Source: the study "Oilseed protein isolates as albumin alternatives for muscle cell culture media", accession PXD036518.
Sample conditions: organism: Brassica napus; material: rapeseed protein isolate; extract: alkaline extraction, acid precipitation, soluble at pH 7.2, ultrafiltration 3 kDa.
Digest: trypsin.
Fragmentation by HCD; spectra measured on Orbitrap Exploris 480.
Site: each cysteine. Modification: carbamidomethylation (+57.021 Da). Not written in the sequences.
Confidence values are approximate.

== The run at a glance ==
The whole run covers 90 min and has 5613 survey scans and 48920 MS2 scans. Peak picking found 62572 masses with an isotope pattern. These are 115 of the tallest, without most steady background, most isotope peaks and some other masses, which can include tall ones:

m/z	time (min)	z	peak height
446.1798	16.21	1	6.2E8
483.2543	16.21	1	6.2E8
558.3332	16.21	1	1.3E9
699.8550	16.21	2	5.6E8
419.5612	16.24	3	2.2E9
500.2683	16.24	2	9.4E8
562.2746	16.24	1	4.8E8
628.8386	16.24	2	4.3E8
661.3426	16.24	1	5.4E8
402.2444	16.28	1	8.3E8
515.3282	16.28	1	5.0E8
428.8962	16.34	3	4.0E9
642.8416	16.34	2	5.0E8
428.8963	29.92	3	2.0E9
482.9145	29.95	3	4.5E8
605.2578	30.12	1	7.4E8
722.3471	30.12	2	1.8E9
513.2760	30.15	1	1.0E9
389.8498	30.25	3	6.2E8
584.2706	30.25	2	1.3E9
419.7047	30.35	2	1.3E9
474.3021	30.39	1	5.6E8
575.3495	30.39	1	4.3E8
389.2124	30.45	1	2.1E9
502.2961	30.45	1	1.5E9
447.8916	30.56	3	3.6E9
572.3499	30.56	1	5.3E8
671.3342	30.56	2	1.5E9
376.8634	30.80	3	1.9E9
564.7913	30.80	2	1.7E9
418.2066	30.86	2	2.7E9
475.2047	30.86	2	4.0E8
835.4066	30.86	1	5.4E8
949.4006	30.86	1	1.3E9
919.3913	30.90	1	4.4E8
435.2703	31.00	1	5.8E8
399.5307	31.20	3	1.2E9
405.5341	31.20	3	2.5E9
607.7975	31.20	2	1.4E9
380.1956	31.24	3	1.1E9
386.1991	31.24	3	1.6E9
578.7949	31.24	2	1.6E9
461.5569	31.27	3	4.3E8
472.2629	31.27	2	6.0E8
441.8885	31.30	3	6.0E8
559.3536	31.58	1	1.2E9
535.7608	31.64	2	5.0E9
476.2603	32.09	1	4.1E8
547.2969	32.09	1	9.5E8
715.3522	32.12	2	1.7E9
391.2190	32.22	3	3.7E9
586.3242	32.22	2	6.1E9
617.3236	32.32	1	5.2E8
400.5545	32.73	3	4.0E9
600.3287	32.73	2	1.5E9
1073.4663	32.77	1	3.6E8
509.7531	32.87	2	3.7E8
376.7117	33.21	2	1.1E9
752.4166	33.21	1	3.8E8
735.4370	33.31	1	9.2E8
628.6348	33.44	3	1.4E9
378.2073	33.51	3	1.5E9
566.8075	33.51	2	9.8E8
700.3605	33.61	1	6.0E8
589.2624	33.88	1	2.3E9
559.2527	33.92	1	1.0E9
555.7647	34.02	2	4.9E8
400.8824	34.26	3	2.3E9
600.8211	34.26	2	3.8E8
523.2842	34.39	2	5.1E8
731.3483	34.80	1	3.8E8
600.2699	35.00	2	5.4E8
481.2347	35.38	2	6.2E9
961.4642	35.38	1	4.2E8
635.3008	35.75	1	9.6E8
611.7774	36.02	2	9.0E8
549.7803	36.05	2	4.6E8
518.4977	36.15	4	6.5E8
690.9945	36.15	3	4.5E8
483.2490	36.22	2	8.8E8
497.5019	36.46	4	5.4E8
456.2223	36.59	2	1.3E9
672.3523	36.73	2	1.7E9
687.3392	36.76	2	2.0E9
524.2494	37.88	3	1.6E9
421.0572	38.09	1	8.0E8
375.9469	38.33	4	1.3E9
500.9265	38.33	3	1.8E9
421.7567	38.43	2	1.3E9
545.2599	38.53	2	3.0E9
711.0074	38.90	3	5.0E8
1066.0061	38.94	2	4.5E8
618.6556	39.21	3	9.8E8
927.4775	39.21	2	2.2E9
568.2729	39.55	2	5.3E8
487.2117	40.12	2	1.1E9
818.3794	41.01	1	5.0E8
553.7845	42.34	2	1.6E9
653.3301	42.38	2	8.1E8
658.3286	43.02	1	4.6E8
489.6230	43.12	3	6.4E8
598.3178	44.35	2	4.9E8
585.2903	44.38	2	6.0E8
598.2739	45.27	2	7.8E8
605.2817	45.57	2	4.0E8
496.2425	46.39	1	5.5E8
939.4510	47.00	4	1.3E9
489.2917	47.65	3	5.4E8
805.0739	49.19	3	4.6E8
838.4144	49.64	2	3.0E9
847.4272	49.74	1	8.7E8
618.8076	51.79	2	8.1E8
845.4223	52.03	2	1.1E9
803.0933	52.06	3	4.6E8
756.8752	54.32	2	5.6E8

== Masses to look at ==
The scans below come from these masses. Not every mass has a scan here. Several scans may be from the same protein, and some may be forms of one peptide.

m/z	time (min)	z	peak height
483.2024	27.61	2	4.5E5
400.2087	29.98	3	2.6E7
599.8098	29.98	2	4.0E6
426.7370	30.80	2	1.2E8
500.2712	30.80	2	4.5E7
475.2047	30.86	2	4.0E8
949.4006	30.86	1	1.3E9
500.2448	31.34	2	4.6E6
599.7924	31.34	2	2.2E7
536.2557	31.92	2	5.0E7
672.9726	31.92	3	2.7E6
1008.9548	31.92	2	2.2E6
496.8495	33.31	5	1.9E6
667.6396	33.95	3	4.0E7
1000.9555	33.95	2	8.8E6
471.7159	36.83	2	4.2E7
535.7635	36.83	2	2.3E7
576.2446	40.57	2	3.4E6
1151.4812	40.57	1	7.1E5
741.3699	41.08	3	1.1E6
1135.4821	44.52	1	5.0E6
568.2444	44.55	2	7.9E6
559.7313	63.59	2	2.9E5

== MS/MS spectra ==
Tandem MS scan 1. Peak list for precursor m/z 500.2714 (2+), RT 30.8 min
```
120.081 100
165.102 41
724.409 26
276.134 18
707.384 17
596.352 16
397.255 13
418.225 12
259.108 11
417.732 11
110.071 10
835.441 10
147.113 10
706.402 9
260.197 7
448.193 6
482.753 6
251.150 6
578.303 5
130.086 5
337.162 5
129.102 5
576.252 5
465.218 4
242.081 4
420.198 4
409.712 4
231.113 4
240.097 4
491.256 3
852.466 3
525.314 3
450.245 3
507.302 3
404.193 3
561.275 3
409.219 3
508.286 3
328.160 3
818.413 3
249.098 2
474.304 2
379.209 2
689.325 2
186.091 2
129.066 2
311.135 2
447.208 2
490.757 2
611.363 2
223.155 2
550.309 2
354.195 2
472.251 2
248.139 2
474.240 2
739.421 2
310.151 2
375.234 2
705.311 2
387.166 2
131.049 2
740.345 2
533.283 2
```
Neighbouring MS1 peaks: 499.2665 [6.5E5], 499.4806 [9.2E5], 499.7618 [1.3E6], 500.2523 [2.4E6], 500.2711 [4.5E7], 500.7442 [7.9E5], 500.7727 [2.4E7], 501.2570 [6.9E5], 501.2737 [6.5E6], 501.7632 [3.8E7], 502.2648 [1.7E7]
Top hit: FQQAQHLK, probability 0.99
Source protein: Napin (NAP1, P17333) (or a close relative)
Fragment matches: y1 147.113 | y2 260.197 | y3 397.255 | y4 525.314 | y5 596.352 | y6 724.409 | y7 852.466 | b2 276.134 | b3 404.193 | b6 740.345 | y1-18 129.102 | y1-17 130.086 | y4-18 507.302 | y4-17 508.286 | y6-17 707.384 | y6-17^2+ 354.195 | y7-17 835.441 | y7-17^2+ 418.225 | b2-17 259.108 | b3-17 387.166 | a2 248.139 | internal-HL-28 223.155 | internal-HL 251.150 | internal-QQA 328.160 | internal-AQH 337.162 | internal-QHL 379.209 | internal-AQHL 450.245 | internal-QAQH 465.218 | H immonium 110.071 | F immonium 120.081

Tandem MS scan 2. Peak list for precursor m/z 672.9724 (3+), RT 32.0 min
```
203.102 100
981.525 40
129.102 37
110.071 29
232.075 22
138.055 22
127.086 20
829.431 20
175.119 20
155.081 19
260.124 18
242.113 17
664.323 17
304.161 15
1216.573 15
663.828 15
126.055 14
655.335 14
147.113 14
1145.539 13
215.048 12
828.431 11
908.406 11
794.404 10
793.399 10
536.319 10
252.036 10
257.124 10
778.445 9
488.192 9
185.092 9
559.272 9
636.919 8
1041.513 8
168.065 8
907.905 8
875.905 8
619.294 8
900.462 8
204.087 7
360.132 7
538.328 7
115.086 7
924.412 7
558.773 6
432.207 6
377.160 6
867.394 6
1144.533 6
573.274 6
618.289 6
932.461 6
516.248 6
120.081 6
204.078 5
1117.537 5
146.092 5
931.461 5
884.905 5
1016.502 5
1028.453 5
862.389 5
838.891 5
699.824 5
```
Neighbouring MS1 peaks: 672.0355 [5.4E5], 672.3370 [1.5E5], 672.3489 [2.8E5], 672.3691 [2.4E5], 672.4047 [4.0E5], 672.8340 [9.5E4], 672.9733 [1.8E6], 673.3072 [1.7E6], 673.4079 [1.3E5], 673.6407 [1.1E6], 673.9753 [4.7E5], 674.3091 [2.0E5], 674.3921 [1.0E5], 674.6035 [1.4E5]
Top hit: ACQQWLHKQAM(+15.99)QSGSGPS, probability 0.75 or ACQQW(+15.99)LHKQAMQSGSGPS, probability 0.15
Same sequence; the site is what is uncertain.
Source protein: Napin (NAP1, P17333) (or a close relative)
Fragment matches for the leading candidate: y2 203.102 | y3 260.124 | b2 232.075 | b3 360.132 | b4 488.192 | b7 924.412 | b11^2+ 699.824 | b16^2+ 907.905 | y2-18 185.092 | y3-18 242.113 | y16-17^2+ 884.905 | a2 204.078 | H immonium 110.071 | b16^2+ isotope 908.406

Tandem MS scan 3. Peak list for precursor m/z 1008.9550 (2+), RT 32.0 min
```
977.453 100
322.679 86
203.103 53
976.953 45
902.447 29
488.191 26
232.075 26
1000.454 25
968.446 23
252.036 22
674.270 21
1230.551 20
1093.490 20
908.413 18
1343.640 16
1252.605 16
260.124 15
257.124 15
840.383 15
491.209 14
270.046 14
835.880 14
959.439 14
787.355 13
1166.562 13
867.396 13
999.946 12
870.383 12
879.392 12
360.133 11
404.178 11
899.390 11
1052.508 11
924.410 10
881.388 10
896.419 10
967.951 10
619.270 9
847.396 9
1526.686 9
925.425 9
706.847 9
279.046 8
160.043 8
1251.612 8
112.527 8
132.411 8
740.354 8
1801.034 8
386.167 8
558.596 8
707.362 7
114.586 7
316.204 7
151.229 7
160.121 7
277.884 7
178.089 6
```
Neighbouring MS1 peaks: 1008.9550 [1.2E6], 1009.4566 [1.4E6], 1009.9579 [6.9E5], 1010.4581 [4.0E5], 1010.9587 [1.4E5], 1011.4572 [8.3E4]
Top hit: ACQQWLHKQAM(+15.99)QSGSGPS, probability 0.99
Source protein: Napin (NAP1, P17333) (or a close relative)
Fragment matches: y2 203.103 | y3 260.124 | y5 404.178 | y6 491.209 | y7 619.270 | y11 1093.490 | y12 1230.551 | y13 1343.640 | b2 232.075 | b3 360.133 | b4 488.191 | b5 674.270 | b6 787.355 | b7 924.410 | b8 1052.508 | b10 1251.612 | b12 1526.686 | b14^2+ 835.880 | b15^2+ 879.392 | y5-18 386.167 | b15-18^2+ 870.383 | b16-17^2+ 899.390 | a7 896.419 | precursor-64^2+ 976.953 | precursor-18^2+ 999.946 | precursor-64^2+ isotope 977.453 | precursor-18^2+ isotope 1000.454

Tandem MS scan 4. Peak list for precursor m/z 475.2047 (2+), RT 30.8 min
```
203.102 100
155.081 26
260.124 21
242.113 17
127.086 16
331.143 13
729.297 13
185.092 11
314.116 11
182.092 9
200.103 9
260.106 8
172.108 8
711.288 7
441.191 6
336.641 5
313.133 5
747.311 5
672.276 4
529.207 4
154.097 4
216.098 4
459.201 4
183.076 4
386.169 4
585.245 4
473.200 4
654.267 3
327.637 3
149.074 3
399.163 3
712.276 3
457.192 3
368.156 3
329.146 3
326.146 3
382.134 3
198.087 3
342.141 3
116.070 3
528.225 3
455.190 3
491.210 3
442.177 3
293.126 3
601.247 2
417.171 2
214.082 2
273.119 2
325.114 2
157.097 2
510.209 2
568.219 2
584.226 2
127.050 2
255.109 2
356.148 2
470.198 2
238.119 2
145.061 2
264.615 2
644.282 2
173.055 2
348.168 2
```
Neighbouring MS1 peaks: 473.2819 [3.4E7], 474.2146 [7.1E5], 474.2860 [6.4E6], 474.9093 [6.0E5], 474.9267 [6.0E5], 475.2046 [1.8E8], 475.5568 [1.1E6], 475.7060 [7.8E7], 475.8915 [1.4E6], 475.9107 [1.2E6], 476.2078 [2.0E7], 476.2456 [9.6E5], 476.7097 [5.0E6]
Relative to scan 3, the neutral mass is about 1067.50 Da lighter. Shared peaks include that scan's y2, y3 and y6.
Top hit: QAMQSGSGPS, probability 0.99
Source protein: Napin (NAP1, P17333) (or a close relative)
Fragment matches: y2 203.102 | y3 260.124 | y6 491.210 | b2 200.103 | b3 331.143 | b4 459.201 | b8 747.311 | y2-18 185.092 | y3-18 242.113 | y4-18 329.146 | y5-18 386.169 | y6-18 473.200 | b2-18 182.092 | b2-17 183.076 | b3-18 313.133 | b3-17 314.116 | b4-18 441.191 | b4-17 442.177 | b5-18 528.225 | b5-17 529.207 | b6-18 585.245 | b7-18 672.276 | b8-18 729.297 | a2 172.108 | internal-SG-18 127.050 | internal-GP-28 127.086 | internal-SG 145.061 | internal-GP 155.081 | internal-QS-18 198.087 | internal-QS 216.098 | internal-QSG-18 255.109 | internal-MQ 260.106 | internal-QSG 273.119

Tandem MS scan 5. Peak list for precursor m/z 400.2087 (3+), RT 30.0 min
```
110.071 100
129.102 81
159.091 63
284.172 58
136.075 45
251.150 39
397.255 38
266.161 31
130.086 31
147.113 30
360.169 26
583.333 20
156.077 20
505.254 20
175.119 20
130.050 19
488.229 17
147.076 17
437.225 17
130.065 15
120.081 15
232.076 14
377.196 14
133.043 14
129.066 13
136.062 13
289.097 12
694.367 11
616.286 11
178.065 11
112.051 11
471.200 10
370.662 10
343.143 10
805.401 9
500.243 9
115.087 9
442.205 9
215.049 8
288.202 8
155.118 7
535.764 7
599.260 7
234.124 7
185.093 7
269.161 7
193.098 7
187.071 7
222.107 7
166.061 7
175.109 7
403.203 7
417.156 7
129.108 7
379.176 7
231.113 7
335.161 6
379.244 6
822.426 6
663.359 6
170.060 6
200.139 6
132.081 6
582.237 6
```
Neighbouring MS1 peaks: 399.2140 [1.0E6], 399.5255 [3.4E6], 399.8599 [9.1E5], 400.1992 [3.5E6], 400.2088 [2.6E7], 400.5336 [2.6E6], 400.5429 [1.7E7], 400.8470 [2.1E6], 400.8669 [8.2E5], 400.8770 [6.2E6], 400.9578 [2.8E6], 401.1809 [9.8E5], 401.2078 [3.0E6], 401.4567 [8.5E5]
Top hit: KACQQWLHK, probability 0.99
Source protein: Napin (NAP1, P17333) (or a close relative)
Fragment matches: y1 147.113 | y2 284.172 | y3 397.255 | y4 583.333 | y7^2+ 500.243 | y8^2+ 535.764 | b2 200.139 | b3 360.169 | b4 488.229 | b5 616.286 | y1-18 129.102 | y1-17 130.086 | y2-18 266.161 | y3-18 379.244 | y5-17 694.367 | y6-17 822.426 | b3-17 343.143 | b4-17 471.200 | b5-17 599.260 | internal-AC 232.076 | internal-LH 251.150 | internal-CQ 289.097 | internal-CQQ 417.156 | H immonium 110.071 | C(cam) immonium 133.043 | W immonium 159.091

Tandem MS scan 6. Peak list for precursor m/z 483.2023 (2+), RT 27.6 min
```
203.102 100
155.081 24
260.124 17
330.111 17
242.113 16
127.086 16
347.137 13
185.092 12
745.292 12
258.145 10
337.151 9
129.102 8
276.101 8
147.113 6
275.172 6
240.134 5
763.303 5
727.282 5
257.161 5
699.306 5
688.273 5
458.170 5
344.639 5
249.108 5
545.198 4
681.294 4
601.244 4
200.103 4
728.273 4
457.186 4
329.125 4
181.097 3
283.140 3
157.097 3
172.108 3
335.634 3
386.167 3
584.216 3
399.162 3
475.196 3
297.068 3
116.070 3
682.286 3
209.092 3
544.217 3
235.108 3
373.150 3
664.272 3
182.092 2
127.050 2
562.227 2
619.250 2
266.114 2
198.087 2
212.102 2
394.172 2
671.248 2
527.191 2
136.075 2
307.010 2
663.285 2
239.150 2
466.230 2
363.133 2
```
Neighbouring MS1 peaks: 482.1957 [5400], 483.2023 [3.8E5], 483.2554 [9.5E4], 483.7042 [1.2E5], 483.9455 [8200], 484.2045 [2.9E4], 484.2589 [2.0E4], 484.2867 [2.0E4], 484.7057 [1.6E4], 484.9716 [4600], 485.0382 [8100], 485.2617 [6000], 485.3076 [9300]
Relative to scan 4, the neutral mass is about 16.00 Da heavier. The peaks in common include that scan's b2, y2 and y3. Moved by the same mass: scan 4's b3 to 347.137, b4 to 475.196, b8 to 763.303.
Top hit: QAM(+15.99)QSGSGPS, probability 0.99
Source protein: Napin (NAP1, P17333) (or a close relative)
Fragment matches: y2 203.102 | y3 260.124 | b2 200.103 | b3 347.137 | b4 475.196 | b5 562.227 | b6 619.250 | b8 763.303 | y2-18 185.092 | y3-18 242.113 | y5-18 386.167 | b2-18 182.092 | b3-64 283.140 | b3-18 329.125 | b3-17 330.111 | b4-18 457.186 | b4-17 458.170 | b5-18 544.217 | b5-17 545.198 | b6-18 601.244 | b7-18 688.273 | b8-64 699.306 | b8-18 745.292 | a2 172.108 | internal-GP-28 127.086 | internal-GP 155.081 | internal-M(+15.99)Q 276.101 | internal-M(+15.99)QS 363.133

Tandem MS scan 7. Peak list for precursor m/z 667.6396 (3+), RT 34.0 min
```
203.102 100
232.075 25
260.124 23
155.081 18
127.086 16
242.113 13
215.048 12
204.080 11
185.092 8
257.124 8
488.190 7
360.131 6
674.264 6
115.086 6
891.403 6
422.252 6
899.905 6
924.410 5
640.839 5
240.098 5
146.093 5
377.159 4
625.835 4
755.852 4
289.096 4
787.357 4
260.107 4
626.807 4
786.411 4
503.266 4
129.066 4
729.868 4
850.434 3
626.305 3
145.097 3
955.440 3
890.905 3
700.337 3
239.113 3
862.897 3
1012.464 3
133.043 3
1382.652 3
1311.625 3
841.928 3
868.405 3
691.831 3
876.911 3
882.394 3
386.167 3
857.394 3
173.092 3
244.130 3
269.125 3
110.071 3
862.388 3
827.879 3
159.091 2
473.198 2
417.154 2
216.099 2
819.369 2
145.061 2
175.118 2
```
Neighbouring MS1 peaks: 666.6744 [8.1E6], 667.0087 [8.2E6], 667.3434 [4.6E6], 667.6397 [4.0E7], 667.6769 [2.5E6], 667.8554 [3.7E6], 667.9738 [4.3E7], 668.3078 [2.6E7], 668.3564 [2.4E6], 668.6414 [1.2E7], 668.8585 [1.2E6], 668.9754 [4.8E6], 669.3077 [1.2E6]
Relative to scan 3, this peptide measures about 16.00 Da lighter. Recurring here: that scan's b2, b3, b4, b5, b6, b7, y2 and y3. Shifted by that mass, divided by the ion's charge: that scan's b14^2+ to 827.879.
Top hit: ACQQWLHKQAMQSGSGPS, probability 0.99
Source protein: Napin (NAP1, P17333) (or a close relative)
Fragment matches: y2 203.102 | y3 260.124 | b2 232.075 | b3 360.131 | b4 488.190 | b5 674.264 | b6 787.357 | b7 924.410 | b10^2+ 626.305 | b11 1382.652 | b11^2+ 691.831 | b12^2+ 755.852 | b14^2+ 827.879 | b16^2+ 899.905 | y2-18 185.092 | y3-18 242.113 | y5-18 386.167 | y6-18 473.198 | y16-17^2+ 876.911 | b14-17^2+ 819.369 | b15-18^2+ 862.388 | b16-18^2+ 890.905 | b16-17^2+ 891.403 | a2 204.080 | internal-GP-28 127.086 | internal-SG 145.061 | internal-GP 155.081 | internal-QS 216.099 | internal-QQ 257.124 | internal-MQ 260.107 | internal-CQ 289.096 | internal-CQQ 417.154 | H immonium 110.071 | C(cam) immonium 133.043 | W immonium 159.091 | b10^2+ isotope 626.807 | b15-18^2+ isotope 862.897

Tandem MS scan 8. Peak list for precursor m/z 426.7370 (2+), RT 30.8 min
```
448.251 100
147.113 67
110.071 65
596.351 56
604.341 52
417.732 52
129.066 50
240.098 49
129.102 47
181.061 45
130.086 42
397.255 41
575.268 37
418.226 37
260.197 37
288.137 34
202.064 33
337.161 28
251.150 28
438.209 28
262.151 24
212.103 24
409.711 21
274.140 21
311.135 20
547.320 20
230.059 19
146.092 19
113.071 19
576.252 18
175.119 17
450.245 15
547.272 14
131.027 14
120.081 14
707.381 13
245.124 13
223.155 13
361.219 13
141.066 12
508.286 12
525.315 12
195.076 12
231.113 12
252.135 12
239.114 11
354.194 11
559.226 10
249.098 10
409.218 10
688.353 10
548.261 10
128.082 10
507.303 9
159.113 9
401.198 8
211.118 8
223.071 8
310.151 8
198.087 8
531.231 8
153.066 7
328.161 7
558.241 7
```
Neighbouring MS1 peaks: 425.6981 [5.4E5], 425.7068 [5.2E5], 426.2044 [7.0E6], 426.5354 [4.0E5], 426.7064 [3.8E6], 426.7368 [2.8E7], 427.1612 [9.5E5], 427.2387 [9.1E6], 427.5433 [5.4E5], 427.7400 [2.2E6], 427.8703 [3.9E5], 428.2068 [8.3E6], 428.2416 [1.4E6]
Against scan 1, the neutral mass is about 147.07 Da lighter. The two peak together, so the shorter may have broken off the longer in the ion source. The peaks in common include that scan's y1, y2, y3, y4 and y5.
Top hit: QQAQHLK, probability 0.99
Source protein: Napin (NAP1, P17333) (or a close relative)
Fragment matches: y1 147.113 | y2 260.197 | y3 397.255 | y4 525.315 | y5 596.351 | b3 328.161 | y1-18 129.102 | y1-17 130.086 | y4-18 507.303 | y4-17 508.286 | y6-17 707.381 | y6-17^2+ 354.194 | b2-18 239.114 | b2-17 240.098 | b3-18 310.151 | b3-17 311.135 | b4-18 438.209 | b5-18 575.268 | b5-17 576.252 | b5-18^2+ 288.137 | b6-18 688.353 | precursor-18^2+ 417.732 | precursor-17^2+ 418.226 | internal-HL-28 223.155 | internal-HL 251.150 | internal-AQH 337.161 | internal-AQHL 450.245 | H immonium 110.071

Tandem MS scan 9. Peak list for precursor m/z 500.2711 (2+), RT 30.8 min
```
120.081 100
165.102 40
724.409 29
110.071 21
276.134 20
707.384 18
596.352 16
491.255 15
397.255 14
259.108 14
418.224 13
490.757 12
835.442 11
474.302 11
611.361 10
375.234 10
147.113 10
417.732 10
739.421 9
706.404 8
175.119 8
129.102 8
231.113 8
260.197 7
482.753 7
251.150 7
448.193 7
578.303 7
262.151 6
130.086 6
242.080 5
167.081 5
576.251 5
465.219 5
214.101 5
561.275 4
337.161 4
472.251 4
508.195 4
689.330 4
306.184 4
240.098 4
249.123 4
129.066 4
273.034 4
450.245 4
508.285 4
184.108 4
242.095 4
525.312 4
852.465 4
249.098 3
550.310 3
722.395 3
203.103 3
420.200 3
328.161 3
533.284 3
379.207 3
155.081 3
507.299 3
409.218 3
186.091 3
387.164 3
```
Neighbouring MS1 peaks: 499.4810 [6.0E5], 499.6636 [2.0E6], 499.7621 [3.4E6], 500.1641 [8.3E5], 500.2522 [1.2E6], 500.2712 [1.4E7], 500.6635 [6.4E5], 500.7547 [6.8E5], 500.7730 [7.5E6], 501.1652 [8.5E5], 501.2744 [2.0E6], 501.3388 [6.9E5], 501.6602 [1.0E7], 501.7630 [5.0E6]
The same precursor as scan 1 and at about the same time. Shared peaks include that scan's b2, y1, y2, y3, y4, y5, y6 and y7.
Top hit: FQQAQHLK, probability 0.99
Source protein: Napin (NAP1, P17333) (or a close relative)
Fragment matches: y1 147.113 | y2 260.197 | y3 397.255 | y4 525.312 | y5 596.352 | y6 724.409 | y7 852.465 | b2 276.134 | y1-18 129.102 | y1-17 130.086 | y4-18 507.299 | y4-17 508.285 | y6-17 707.384 | y7-17 835.442 | y7-17^2+ 418.224 | b2-17 259.108 | b3-17 387.164 | internal-HL 251.150 | internal-QQA 328.161 | internal-AQH 337.161 | internal-QHL 379.207 | internal-AQHL 450.245 | internal-QAQH 465.219 | H immonium 110.071 | F immonium 120.081

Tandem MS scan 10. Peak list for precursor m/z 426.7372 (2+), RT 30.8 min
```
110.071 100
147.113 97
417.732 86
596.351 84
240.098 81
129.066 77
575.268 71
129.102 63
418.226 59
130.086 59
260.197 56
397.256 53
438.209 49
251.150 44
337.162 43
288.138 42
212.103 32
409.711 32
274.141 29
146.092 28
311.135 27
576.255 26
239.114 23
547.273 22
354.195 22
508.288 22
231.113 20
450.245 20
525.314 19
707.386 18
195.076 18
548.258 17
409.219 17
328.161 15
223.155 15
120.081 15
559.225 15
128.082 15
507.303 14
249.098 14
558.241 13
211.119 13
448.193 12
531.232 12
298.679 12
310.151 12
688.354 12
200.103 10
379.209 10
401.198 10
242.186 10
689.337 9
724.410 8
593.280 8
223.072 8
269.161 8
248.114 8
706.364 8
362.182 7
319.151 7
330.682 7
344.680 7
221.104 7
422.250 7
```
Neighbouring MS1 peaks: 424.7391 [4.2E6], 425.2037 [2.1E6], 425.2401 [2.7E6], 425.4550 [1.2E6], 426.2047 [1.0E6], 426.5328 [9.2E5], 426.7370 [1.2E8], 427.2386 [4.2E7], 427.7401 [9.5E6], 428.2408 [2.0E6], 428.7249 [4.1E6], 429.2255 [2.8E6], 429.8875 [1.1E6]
The same precursor as scan 8 and at about the same time. Recurring here: scan 8's b3, y1, y2, y3, y4 and y5.
Top hit: QQAQHLK, probability 0.99
Source protein: Napin (NAP1, P17333) (or a close relative)
Fragment matches: y1 147.113 | y2 260.197 | y3 397.256 | y4 525.314 | y5 596.351 | y5^2+ 298.679 | y6 724.410 | b3 328.161 | b5 593.280 | b6 706.364 | y1-18 129.102 | y1-17 130.086 | y2-18 242.186 | y4-18 507.303 | y4-17 508.288 | y6-17 707.386 | y6-17^2+ 354.195 | b2-18 239.114 | b2-17 240.098 | b3-18 310.151 | b3-17 311.135 | b4-18 438.209 | b5-18 575.268 | b5-17 576.255 | b5-18^2+ 288.138 | b6-18 688.354 | b6-17 689.337 | b6-18^2+ 344.680 | precursor-18^2+ 417.732 | precursor-17^2+ 418.226 | internal-QA 200.103 | internal-HL-28 223.155 | internal-HL 251.150 | internal-AQH 337.162 | internal-QHL 379.209 | internal-AQHL 450.245 | H immonium 110.071

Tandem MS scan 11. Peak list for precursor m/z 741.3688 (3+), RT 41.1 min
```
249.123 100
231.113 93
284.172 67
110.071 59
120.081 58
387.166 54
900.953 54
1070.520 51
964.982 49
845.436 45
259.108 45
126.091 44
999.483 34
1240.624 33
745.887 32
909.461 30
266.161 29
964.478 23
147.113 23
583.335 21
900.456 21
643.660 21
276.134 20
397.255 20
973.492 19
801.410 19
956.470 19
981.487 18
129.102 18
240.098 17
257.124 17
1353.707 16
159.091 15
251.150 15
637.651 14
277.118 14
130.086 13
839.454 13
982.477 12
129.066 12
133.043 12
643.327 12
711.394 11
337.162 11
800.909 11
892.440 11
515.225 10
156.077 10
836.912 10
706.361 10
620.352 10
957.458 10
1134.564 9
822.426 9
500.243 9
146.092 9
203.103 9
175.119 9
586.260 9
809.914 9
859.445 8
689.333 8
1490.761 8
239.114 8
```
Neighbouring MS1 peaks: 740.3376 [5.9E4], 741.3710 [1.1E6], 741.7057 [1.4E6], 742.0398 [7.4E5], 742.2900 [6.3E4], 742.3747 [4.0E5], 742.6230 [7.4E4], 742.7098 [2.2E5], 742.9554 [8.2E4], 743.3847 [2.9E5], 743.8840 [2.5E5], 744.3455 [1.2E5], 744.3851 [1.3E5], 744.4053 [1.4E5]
Relative to scan 5, this peptide measures about 1023.48 Da heavier. The peaks in common include scan 5's y1, y2, y3, y4 and y7^2+.
Top hit: EFQQAQHLK(+42.01)ACQQWLHK, probability 0.90
Source protein: Napin (NAP1, P17333) (or a close relative)
Fragment matches: y1 147.113 | y2 284.172 | y3 397.255 | y4 583.335 | y5 711.394 | y6 839.454 | y7 999.483 | y7^2+ 500.243 | y8 1070.520 | y9 1240.624 | y10 1353.707 | y11 1490.761 | y11^2+ 745.887 | y12^2+ 809.914 | y13^2+ 845.436 | y14^2+ 909.461 | y15^2+ 973.492 | b2 277.118 | b8 982.477 | y1-18 129.102 | y1-17 130.086 | y2-18 266.161 | y6-17 822.426 | y12-17^2+ 801.410 | y14-17^2+ 900.953 | y15-17^2+ 964.982 | b2-18 259.108 | b3-18 387.166 | b4-18 515.225 | b5-18 586.260 | b9-18 1134.564 | a2 249.123 | internal-HL 251.150 | internal-QQ 257.124 | internal-FQ 276.134 | internal-AQH 337.162 | H immonium 110.071 | F immonium 120.081 | K(ac)-17 immonium 126.091 | C(cam) immonium 133.043 | W immonium 159.091

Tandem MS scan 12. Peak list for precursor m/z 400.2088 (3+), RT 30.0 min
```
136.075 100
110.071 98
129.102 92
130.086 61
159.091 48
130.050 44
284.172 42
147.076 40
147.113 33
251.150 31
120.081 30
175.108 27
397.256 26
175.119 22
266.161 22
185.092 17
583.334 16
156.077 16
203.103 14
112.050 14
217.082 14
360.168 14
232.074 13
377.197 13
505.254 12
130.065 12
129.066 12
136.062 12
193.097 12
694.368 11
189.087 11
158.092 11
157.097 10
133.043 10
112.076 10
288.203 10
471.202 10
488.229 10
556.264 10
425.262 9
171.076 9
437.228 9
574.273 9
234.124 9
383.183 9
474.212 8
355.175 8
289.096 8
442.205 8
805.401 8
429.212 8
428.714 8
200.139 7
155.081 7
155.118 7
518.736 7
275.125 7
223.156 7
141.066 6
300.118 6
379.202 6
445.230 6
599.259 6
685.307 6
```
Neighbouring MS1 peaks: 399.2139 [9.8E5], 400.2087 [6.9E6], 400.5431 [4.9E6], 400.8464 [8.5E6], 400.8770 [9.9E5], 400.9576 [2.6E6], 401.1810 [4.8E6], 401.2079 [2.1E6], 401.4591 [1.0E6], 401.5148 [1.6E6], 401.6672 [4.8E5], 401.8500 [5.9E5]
The same precursor as scan 5 and at about the same time. Shared peaks include that scan's b2, b3, b4, y1, y2, y3 and y4.
Top hit: KACQQWLHK, probability 0.99
Source protein: Napin (NAP1, P17333) (or a close relative)
Fragment matches: y1 147.113 | y2 284.172 | y3 397.256 | y4 583.334 | b2 200.139 | b3 360.168 | b4 488.229 | y1-18 129.102 | y1-17 130.086 | y2-18 266.161 | y5-17 694.368 | b4-17 471.202 | b5-17 599.259 | internal-WLH 437.228 | H immonium 110.071 | C(cam) immonium 133.043 | W immonium 159.091

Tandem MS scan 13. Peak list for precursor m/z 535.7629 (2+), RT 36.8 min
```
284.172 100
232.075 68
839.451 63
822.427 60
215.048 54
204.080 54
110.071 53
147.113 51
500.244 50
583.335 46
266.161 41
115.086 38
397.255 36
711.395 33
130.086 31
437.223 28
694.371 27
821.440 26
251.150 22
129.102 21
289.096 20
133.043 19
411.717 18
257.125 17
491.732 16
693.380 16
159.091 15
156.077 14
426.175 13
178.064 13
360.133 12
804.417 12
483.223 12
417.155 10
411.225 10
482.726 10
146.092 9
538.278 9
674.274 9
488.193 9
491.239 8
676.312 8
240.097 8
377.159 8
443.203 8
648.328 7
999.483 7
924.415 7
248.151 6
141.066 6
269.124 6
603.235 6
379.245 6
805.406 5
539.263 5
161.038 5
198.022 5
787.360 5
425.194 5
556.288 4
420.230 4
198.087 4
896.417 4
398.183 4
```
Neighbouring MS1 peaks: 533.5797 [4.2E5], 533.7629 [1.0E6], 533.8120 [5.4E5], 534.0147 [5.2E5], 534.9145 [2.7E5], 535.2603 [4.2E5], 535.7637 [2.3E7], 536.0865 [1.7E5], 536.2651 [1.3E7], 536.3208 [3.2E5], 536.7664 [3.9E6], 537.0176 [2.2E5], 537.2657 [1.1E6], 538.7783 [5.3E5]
Against scan 5, the neutral mass is about 128.09 Da lighter. Recurring here: scan 5's y1, y2, y3, y4 and y7^2+. Moved by the same mass: scan 5's b3 to 232.075 (b2 here), b4 to 360.133 (b3 here), b5 to 488.193 (b4 here).
Top hit: ACQQWLHK, probability 0.99
Source protein: Napin (NAP1, P17333) (or a close relative)
Fragment matches: y1 147.113 | y2 284.172 | y3 397.255 | y4 583.335 | y5 711.395 | y6 839.451 | y6^2+ 420.230 | y7 999.483 | y7^2+ 500.244 | b2 232.075 | b3 360.133 | b4 488.193 | b5 674.274 | b6 787.360 | b7 924.415 | y1-18 129.102 | y1-17 130.086 | y2-18 266.161 | y3-18 379.245 | y5-17 694.371 | y6-17 822.427 | y6-17^2+ 411.717 | y7-17^2+ 491.732 | a2 204.080 | a7 896.417 | internal-LH 251.150 | internal-QQ 257.125 | internal-CQ 289.096 | internal-CQQ 417.155 | internal-QQW 443.203 | internal-QQWL 556.288 | internal-CQQW 603.235 | H immonium 110.071 | C(cam) immonium 133.043 | W immonium 159.091

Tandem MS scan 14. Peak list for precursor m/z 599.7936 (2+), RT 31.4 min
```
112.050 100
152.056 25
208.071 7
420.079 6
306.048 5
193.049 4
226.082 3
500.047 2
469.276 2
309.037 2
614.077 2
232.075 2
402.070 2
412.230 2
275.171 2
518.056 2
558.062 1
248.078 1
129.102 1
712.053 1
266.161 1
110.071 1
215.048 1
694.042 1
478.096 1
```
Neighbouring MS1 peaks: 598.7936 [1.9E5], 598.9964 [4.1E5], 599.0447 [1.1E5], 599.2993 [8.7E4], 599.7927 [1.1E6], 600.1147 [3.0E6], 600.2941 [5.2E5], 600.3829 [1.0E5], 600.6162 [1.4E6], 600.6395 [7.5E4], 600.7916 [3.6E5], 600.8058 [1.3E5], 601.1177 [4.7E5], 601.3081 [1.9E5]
Against scan 13, the neutral mass is about 128.06 Da heavier. Shared peaks include scan 13's b2. Shifted by that mass: that scan's y1 to 275.171 (y2 here), y2 to 412.230 (y3 here).
Top hit: ACQQWLHKQ, probability 0.50
Source protein: Napin (NAP1, P17333) (or a close relative), if the peptide is right
Fragment matches: y2 275.171 | y3 412.230 | b2 232.075 | H immonium 110.071

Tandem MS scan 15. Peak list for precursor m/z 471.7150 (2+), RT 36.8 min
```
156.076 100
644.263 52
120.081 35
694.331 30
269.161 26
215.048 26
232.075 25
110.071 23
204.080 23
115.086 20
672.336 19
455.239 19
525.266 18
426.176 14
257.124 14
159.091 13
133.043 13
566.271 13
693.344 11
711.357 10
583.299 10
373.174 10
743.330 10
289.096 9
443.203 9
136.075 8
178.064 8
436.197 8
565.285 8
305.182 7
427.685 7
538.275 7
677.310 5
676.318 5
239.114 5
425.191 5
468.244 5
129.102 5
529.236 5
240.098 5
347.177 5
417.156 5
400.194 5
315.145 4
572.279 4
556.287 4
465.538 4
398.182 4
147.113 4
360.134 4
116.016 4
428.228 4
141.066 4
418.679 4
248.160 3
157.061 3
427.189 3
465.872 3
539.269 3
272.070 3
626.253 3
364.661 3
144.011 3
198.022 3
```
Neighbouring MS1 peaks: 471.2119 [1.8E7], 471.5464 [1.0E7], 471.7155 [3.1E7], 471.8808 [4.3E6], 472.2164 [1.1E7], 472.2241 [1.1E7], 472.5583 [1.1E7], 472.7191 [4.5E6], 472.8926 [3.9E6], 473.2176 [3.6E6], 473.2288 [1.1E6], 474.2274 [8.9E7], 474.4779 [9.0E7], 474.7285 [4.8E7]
Top hit: ACQQWLH, probability 0.50 or ACQQWIH, probability 0.50
Leucine and isoleucine cannot be told apart here.
Source protein: Napin (NAP1, P17333) (or a close relative)
Fragment matches for the leading candidate: y1 156.076 | y2 269.161 | y3 455.239 | y4 583.299 | y5 711.357 | y6^2+ 436.197 | b2 232.075 | b3 360.134 | y4-18 565.285 | y4-17 566.271 | y5-17 694.331 | y6-17^2+ 427.685 | a2 204.080 | internal-QQ 257.124 | internal-CQ 289.096 | internal-QW 315.145 | internal-CQQ 417.156 | internal-QWL 428.228 | internal-QQW 443.203 | internal-QQWL 556.287 | H immonium 110.071 | C(cam) immonium 133.043 | W immonium 159.091

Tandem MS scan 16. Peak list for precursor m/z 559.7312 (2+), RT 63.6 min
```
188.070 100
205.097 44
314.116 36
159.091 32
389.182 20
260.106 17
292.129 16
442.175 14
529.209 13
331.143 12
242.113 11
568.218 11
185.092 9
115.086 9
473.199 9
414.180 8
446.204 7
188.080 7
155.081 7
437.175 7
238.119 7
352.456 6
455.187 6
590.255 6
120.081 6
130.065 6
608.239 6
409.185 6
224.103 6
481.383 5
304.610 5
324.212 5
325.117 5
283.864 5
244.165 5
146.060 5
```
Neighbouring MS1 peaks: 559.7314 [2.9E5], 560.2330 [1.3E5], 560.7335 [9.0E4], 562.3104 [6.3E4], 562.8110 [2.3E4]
Top hit: (-17.03)-QAMQSGSGPSW, probability 0.99
Source protein: Napin (NAP1, P17333) (or a close relative)
Fragment matches: y1 205.097 | y2 292.129 | y3 389.182 | y4 446.204 | y6 590.255 | b3 314.116 | b4 442.175 | b5 529.209 | b6-18 568.218 | a2 155.081 | a4 414.180 | internal-PS 185.092 | internal-SGP-18 224.103 | internal-SGP 242.113 | internal-MQ 260.106 | internal-AMQ 331.143 | W immonium 159.091

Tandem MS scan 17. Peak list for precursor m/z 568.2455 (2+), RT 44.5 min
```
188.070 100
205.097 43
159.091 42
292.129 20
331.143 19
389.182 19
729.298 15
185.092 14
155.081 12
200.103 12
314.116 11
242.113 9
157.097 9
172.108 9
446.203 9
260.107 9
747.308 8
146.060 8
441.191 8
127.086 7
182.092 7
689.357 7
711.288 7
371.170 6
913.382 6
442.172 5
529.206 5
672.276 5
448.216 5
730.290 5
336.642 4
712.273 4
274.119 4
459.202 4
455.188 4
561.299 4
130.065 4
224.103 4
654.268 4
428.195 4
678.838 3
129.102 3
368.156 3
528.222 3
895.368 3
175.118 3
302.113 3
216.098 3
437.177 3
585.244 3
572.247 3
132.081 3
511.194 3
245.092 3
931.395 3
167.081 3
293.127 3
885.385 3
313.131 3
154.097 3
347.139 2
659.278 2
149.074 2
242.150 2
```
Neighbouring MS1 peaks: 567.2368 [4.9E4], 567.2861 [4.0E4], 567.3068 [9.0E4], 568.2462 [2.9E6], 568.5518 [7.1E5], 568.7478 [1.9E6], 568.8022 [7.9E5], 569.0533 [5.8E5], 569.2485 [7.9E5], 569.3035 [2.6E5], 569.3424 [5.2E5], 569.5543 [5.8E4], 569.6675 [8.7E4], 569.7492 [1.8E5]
Against scan 16, this peptide measures about 17.03 Da heavier. Recurring here: scan 16's y1, y2, y3 and y4. Moved by the same mass: scan 16's b3 to 331.143, b4 to 459.202.
Top hit: QAMQSGSGPSW, probability 0.99
Source protein: Napin (NAP1, P17333) (or a close relative)
Fragment matches: y1 205.097 | y2 292.129 | y3 389.182 | y4 446.203 | b2 200.103 | b3 331.143 | b4 459.202 | b8 747.308 | b10 931.395 | y2-18 274.119 | y3-18 371.170 | y4-18 428.195 | y6-18 572.247 | y7-18 659.278 | b2-18 182.092 | b3-18 313.131 | b3-17 314.116 | b4-18 441.191 | b4-17 442.172 | b5-18 528.222 | b5-17 529.206 | b6-18 585.244 | b7-18 672.276 | b8-18 729.298 | b10-18 913.382 | a2 172.108 | internal-GP-28 127.086 | internal-GP 155.081 | internal-PS-28 157.097 | internal-PS-18 167.081 | internal-PS 185.092 | internal-QS 216.098 | internal-SGP-18 224.103 | internal-SGP 242.113 | internal-MQ 260.107 | internal-MQS 347.139 | W immonium 159.091

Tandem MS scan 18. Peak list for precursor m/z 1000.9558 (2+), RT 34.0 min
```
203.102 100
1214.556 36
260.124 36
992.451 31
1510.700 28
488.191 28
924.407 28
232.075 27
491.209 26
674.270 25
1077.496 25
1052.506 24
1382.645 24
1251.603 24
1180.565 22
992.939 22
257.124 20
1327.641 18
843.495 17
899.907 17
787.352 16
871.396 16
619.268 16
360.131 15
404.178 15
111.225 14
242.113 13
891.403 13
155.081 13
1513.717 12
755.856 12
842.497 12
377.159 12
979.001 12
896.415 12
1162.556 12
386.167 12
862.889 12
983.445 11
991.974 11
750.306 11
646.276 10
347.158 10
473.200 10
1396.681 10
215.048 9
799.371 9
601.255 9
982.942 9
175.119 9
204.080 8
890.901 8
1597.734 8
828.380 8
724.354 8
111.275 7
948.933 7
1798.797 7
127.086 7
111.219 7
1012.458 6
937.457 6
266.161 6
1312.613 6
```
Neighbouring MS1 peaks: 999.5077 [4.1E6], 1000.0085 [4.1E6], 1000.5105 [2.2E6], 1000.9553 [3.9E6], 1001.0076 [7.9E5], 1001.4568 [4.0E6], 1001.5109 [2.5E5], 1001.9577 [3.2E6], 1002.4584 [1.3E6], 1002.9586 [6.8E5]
Same neutral mass as scan 7, at another charge and at about the same time. Shared peaks include that scan's b5, b6, b7, b11, b12^2+, b16^2+, y2 and y3.
Top hit: ACQQWLHKQAMQSGSGPS, probability 0.99
Source protein: Napin (NAP1, P17333) (or a close relative)
Fragment matches: y2 203.102 | y3 260.124 | y4 347.158 | y5 404.178 | y6 491.209 | y7 619.268 | y8 750.306 | y11 1077.496 | y12 1214.556 | y13 1327.641 | y14 1513.717 | b2 232.075 | b3 360.131 | b4 488.191 | b5 674.270 | b6 787.352 | b7 924.407 | b8 1052.506 | b9 1180.565 | b10 1251.603 | b11 1382.645 | b12 1510.700 | b12^2+ 755.856 | b13 1597.734 | b13^2+ 799.371 | b15^2+ 871.396 | b16 1798.797 | b16^2+ 899.907 | y3-18 242.113 | y5-18 386.167 | y6-18 473.200 | y7-18 601.255 | b9-18 1162.556 | b15-17^2+ 862.889 | b16-18^2+ 890.901 | a2 204.080 | a5 646.276 | a7 896.415 | precursor-17^2+ 992.451 | internal-GP-28 127.086 | internal-GP 155.081 | internal-QQ 257.124 | internal-HK 266.161 | b16-18^2+ isotope 891.403

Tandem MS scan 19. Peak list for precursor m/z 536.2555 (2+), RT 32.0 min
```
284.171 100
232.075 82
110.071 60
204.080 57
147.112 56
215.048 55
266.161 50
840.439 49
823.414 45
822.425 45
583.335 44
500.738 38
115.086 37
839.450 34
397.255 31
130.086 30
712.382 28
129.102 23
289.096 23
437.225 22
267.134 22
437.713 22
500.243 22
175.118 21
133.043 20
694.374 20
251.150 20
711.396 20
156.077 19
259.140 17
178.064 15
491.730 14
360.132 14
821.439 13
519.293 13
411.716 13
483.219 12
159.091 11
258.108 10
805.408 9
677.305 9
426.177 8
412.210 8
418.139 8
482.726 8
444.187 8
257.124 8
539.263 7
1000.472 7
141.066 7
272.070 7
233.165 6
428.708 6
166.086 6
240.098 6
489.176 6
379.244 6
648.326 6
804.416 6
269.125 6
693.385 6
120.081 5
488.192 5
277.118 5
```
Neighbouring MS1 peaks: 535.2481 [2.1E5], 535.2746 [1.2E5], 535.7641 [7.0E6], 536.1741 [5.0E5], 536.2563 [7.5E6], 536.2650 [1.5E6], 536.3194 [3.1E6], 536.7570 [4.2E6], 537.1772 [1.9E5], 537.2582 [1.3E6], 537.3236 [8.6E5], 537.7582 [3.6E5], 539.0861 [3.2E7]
Against scan 13, this peptide measures about 0.99 Da heavier. Recurring here: scan 13's b2, b3, y1, y2, y3 and y4. Shifted by that mass, divided by the ion's charge: that scan's b4 to 489.176, y5 to 712.382, y6 to 840.439, y7 to 1000.472, y7^2+ to 500.738.
Top hit: ACQQ(+0.98)WLHK, probability 0.60 or ACQ(+0.98)QWLHK, probability 0.30 or ACQQWLHK picked at isotope +1, probability 0.10
Source protein: Napin (NAP1, P17333) (or a close relative)
Fragment matches for the leading candidate: y1 147.112 | y2 284.171 | y3 397.255 | y4 583.335 | y5 712.382 | y6 840.439 | y7 1000.472 | y7^2+ 500.738 | b2 232.075 | b3 360.132 | b4 489.176 | y1-18 129.102 | y1-17 130.086 | y2-18 266.161 | y3-18 379.244 | y6-17 823.414 | y6-17^2+ 412.210 | a2 204.080 | internal-LH 251.150 | internal-QQ(+0.98) 258.108 | internal-CQ 289.096 | internal-CQQ(+0.98) 418.139 | internal-QQ(+0.98)W 444.187 | H immonium 110.071 | C(cam) immonium 133.043 | W immonium 159.091

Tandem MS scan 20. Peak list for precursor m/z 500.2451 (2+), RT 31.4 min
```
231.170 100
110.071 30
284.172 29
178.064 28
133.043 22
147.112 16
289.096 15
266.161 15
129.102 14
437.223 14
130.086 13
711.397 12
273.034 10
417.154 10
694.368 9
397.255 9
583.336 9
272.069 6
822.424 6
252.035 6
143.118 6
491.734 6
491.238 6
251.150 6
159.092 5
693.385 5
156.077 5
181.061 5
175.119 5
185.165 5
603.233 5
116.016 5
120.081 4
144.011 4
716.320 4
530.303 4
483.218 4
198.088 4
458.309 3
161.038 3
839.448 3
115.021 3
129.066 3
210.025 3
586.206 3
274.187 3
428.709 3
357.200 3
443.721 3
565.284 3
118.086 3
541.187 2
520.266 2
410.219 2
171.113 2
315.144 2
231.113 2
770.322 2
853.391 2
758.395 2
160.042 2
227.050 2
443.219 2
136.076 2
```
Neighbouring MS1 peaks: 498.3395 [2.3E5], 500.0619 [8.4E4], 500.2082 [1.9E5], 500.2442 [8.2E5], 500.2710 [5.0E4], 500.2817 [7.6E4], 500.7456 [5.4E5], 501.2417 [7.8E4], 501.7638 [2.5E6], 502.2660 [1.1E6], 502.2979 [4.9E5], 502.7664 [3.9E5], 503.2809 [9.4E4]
Against scan 13, the neutral mass is about 71.04 Da lighter. The peaks in common include that scan's y1, y2, y3, y4, y5 and y6. Moved by the same mass: that scan's b3 to 289.096 (b2 here), b4 to 417.154 (b3 here), b5 to 603.233 (b4 here), b6 to 716.320 (b5 here).
Top hit: CQQWLHK, probability 0.99
Source protein: Napin (NAP1, P17333) (or a close relative)
Fragment matches: y1 147.112 | y2 284.172 | y3 397.255 | y4 583.336 | y5 711.397 | y6 839.448 | b2 289.096 | b3 417.154 | b4 603.233 | b5 716.320 | y1-18 129.102 | y1-17 130.086 | y2-18 266.161 | y5-17 694.368 | y6-17 822.424 | b2-17 272.069 | b4-17 586.206 | a1 133.043 | precursor-18^2+ 491.238 | precursor-17^2+ 491.734 | internal-LH 251.150 | internal-QW 315.144 | internal-QWLH 565.284 | H immonium 110.071 | W immonium 159.092

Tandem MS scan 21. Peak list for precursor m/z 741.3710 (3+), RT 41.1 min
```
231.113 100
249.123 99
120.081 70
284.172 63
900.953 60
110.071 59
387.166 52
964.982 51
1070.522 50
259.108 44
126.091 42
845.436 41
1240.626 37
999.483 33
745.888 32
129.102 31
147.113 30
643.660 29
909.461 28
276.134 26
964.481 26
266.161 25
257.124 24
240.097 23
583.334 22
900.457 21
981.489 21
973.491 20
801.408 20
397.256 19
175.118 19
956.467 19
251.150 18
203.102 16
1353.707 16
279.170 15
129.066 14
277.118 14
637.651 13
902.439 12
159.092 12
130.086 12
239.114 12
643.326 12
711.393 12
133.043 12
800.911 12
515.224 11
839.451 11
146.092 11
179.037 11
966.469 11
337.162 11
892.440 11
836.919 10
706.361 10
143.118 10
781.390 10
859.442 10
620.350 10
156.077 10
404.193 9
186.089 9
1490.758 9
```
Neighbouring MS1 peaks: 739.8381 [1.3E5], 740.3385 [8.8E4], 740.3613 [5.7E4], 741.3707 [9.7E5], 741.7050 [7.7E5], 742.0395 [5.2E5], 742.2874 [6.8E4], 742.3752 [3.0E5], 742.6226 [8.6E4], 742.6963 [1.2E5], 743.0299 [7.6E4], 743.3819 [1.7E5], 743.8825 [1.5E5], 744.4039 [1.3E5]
Same precursor as scan 11 and at about the same time. The peaks in common include scan 11's y8, y9, y10, y11, y11^2+, y13^2+, y14^2+ and y15^2+.
Top hit: EFQQAQHLK(+42.01)ACQQWLHK, probability 0.90
Source protein: Napin (NAP1, P17333) (or a close relative)
Fragment matches: y1 147.113 | y2 284.172 | y3 397.256 | y4 583.334 | y5 711.393 | y6 839.451 | y7 999.483 | y8 1070.522 | y9 1240.626 | y10 1353.707 | y11 1490.758 | y11^2+ 745.888 | y13^2+ 845.436 | y14^2+ 909.461 | y15^2+ 973.491 | b2 277.118 | y1-18 129.102 | y1-17 130.086 | y2-18 266.161 | y12-17^2+ 801.408 | y13-17^2+ 836.919 | y14-17^2+ 900.953 | y15-17^2+ 964.982 | b2-18 259.108 | b3-18 387.166 | b4-18 515.224 | a2 249.123 | internal-HL 251.150 | internal-QQ 257.124 | internal-FQ 276.134 | internal-AQH 337.162 | internal-FQQ 404.193 | H immonium 110.071 | F immonium 120.081 | K(ac)-17 immonium 126.091 | C(cam) immonium 133.043 | K(ac) immonium 143.118 | W immonium 159.092

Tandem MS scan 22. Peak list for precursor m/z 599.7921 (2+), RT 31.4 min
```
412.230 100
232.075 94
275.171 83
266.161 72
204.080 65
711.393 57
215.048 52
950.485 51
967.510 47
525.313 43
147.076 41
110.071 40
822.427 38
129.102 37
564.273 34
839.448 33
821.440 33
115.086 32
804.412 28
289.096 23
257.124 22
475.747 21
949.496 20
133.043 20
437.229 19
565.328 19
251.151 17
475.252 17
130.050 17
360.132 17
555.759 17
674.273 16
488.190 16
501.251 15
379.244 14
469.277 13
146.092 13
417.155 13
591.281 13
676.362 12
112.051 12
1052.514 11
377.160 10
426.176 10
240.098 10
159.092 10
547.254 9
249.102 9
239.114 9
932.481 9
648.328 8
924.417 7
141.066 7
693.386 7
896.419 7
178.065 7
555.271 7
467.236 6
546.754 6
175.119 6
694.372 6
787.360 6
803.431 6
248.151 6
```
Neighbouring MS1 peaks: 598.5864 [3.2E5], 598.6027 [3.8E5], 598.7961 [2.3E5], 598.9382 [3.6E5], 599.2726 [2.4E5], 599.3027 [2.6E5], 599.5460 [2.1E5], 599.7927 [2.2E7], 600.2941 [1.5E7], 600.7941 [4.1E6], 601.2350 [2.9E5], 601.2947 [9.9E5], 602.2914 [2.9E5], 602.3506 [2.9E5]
Compared with scan 13, the neutral mass is about 128.06 Da heavier. The peaks in common include scan 13's b2, b3, b4, b5, b6 and b7. Shifted by that mass: scan 13's y1 to 275.171 (y2 here), y2 to 412.230 (y3 here), y3 to 525.313 (y4 here), y4 to 711.393 (y5 here), y5 to 839.448 (y6 here).
Top hit: ACQQWLHKQ, probability 0.99
Source protein: Napin (NAP1, P17333) (or a close relative)
Fragment matches: y1 147.076 | y2 275.171 | y3 412.230 | y4 525.313 | y5 711.393 | y6 839.448 | y7 967.510 | y8^2+ 564.273 | b2 232.075 | b3 360.132 | b4 488.190 | b5 674.273 | b6 787.360 | b7 924.417 | b8 1052.514 | y1-17 130.050 | y5-17 694.372 | y6-17 822.427 | y7-17 950.485 | y7-17^2+ 475.747 | y8-17^2+ 555.759 | a2 204.080 | a7 896.419 | precursor-17^2+ 591.281 | internal-LH 251.151 | internal-QQ 257.124 | internal-HK 266.161 | internal-CQ 289.096 | internal-LHK 379.244 | internal-CQQ 417.155 | internal-WLH 437.229 | internal-WLHK 565.328 | H immonium 110.071 | C(cam) immonium 133.043 | W immonium 159.092

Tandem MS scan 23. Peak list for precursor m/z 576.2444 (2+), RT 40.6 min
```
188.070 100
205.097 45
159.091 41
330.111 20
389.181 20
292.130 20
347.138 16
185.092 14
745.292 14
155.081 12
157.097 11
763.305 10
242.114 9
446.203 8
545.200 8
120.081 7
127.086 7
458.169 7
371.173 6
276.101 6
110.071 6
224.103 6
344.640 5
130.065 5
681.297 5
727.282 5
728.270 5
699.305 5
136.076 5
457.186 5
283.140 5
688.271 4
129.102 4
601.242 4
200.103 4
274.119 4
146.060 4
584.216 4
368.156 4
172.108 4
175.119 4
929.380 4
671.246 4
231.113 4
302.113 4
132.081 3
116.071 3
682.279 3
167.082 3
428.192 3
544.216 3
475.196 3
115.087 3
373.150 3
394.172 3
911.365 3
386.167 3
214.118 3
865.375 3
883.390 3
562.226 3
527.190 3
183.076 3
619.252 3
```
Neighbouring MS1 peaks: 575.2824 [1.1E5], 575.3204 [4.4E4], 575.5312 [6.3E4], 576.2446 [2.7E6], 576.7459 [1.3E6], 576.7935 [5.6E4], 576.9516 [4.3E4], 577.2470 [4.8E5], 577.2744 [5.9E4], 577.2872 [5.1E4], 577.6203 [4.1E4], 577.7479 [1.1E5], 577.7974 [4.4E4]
Relative to scan 17, the neutral mass is about 16.00 Da heavier. Recurring here: scan 17's b2, y1, y2, y3 and y4. Shifted by that mass: scan 17's b3 to 347.138, b4 to 475.196, b8 to 763.305.
Top hit: QAM(+15.99)QSGSGPSW, probability 0.99
Source protein: Napin (NAP1, P17333) (or a close relative)
Fragment matches: y1 205.097 | y2 292.130 | y3 389.181 | y4 446.203 | b2 200.103 | b3 347.138 | b4 475.196 | b5 562.226 | b6 619.252 | b8 763.305 | y2-18 274.119 | y3-18 371.173 | y4-18 428.192 | b2-17 183.076 | b3-64 283.140 | b3-17 330.111 | b4-18 457.186 | b4-17 458.169 | b5-18 544.216 | b5-17 545.200 | b6-18 601.242 | b7-18 688.271 | b8-64 699.305 | b8-18 745.292 | b10-64 883.390 | b10-18 929.380 | a2 172.108 | internal-GP-28 127.086 | internal-GP 155.081 | internal-PS-28 157.097 | internal-PS-18 167.082 | internal-PS 185.092 | internal-SGP-18 224.103 | internal-SGP 242.114 | internal-M(+15.99)Q 276.101 | W immonium 159.091

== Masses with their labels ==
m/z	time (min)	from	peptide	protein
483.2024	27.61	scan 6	QAM(+15.99)QSGSGPS	NAP1 (or a close relative)
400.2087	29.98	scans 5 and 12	KACQQWLHK	NAP1 (or a close relative)
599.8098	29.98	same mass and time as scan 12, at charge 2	KACQQWLHK	NAP1 (or a close relative)
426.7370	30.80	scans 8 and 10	QQAQHLK	NAP1 (or a close relative)
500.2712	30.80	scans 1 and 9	FQQAQHLK	NAP1 (or a close relative)
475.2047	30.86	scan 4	QAMQSGSGPS	NAP1 (or a close relative)
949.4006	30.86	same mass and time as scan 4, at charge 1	QAMQSGSGPS	NAP1 (or a close relative)
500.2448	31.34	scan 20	CQQWLHK	NAP1 (or a close relative)
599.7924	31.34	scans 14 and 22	ACQQWLHKQ	NAP1 (or a close relative)
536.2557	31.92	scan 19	ACQQ(+0.98)WLHK (modification uncertain)	NAP1 (or a close relative)
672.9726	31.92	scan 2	ACQQWLHKQAM(+15.99)QSGSGPS (site uncertain)	NAP1 (or a close relative)
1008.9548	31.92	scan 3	ACQQWLHKQAM(+15.99)QSGSGPS	NAP1 (or a close relative)
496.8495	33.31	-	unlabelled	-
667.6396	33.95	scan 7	ACQQWLHKQAMQSGSGPS	NAP1 (or a close relative)
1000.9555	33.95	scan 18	ACQQWLHKQAMQSGSGPS	NAP1 (or a close relative)
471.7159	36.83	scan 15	ACQQWLH (I or L uncertain)	NAP1 (or a close relative)
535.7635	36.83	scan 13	ACQQWLHK	NAP1 (or a close relative)
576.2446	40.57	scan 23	QAM(+15.99)QSGSGPSW	NAP1 (or a close relative)
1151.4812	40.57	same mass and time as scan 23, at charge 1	QAM(+15.99)QSGSGPSW	NAP1 (or a close relative)
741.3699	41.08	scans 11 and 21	EFQQAQHLK(+42.01)ACQQWLHK	NAP1 (or a close relative)
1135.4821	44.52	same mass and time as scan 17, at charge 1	QAMQSGSGPSW	NAP1 (or a close relative)
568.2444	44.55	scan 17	QAMQSGSGPSW	NAP1 (or a close relative)
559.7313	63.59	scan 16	(-17.03)-QAMQSGSGPSW	NAP1 (or a close relative)

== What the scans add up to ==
- Scans 1, 2, 3, 4, 5, 6, 7, 8, 9, 10, 11, 12, 13, 15, 16, 17, 18, 19, 20, 21, 22 and 23: 11 peptides of Napin (NAP1, P17333). These scans cover residues 50-77 of its 180 residues. Each could also come from a close relative. Scan 14 may belong here too.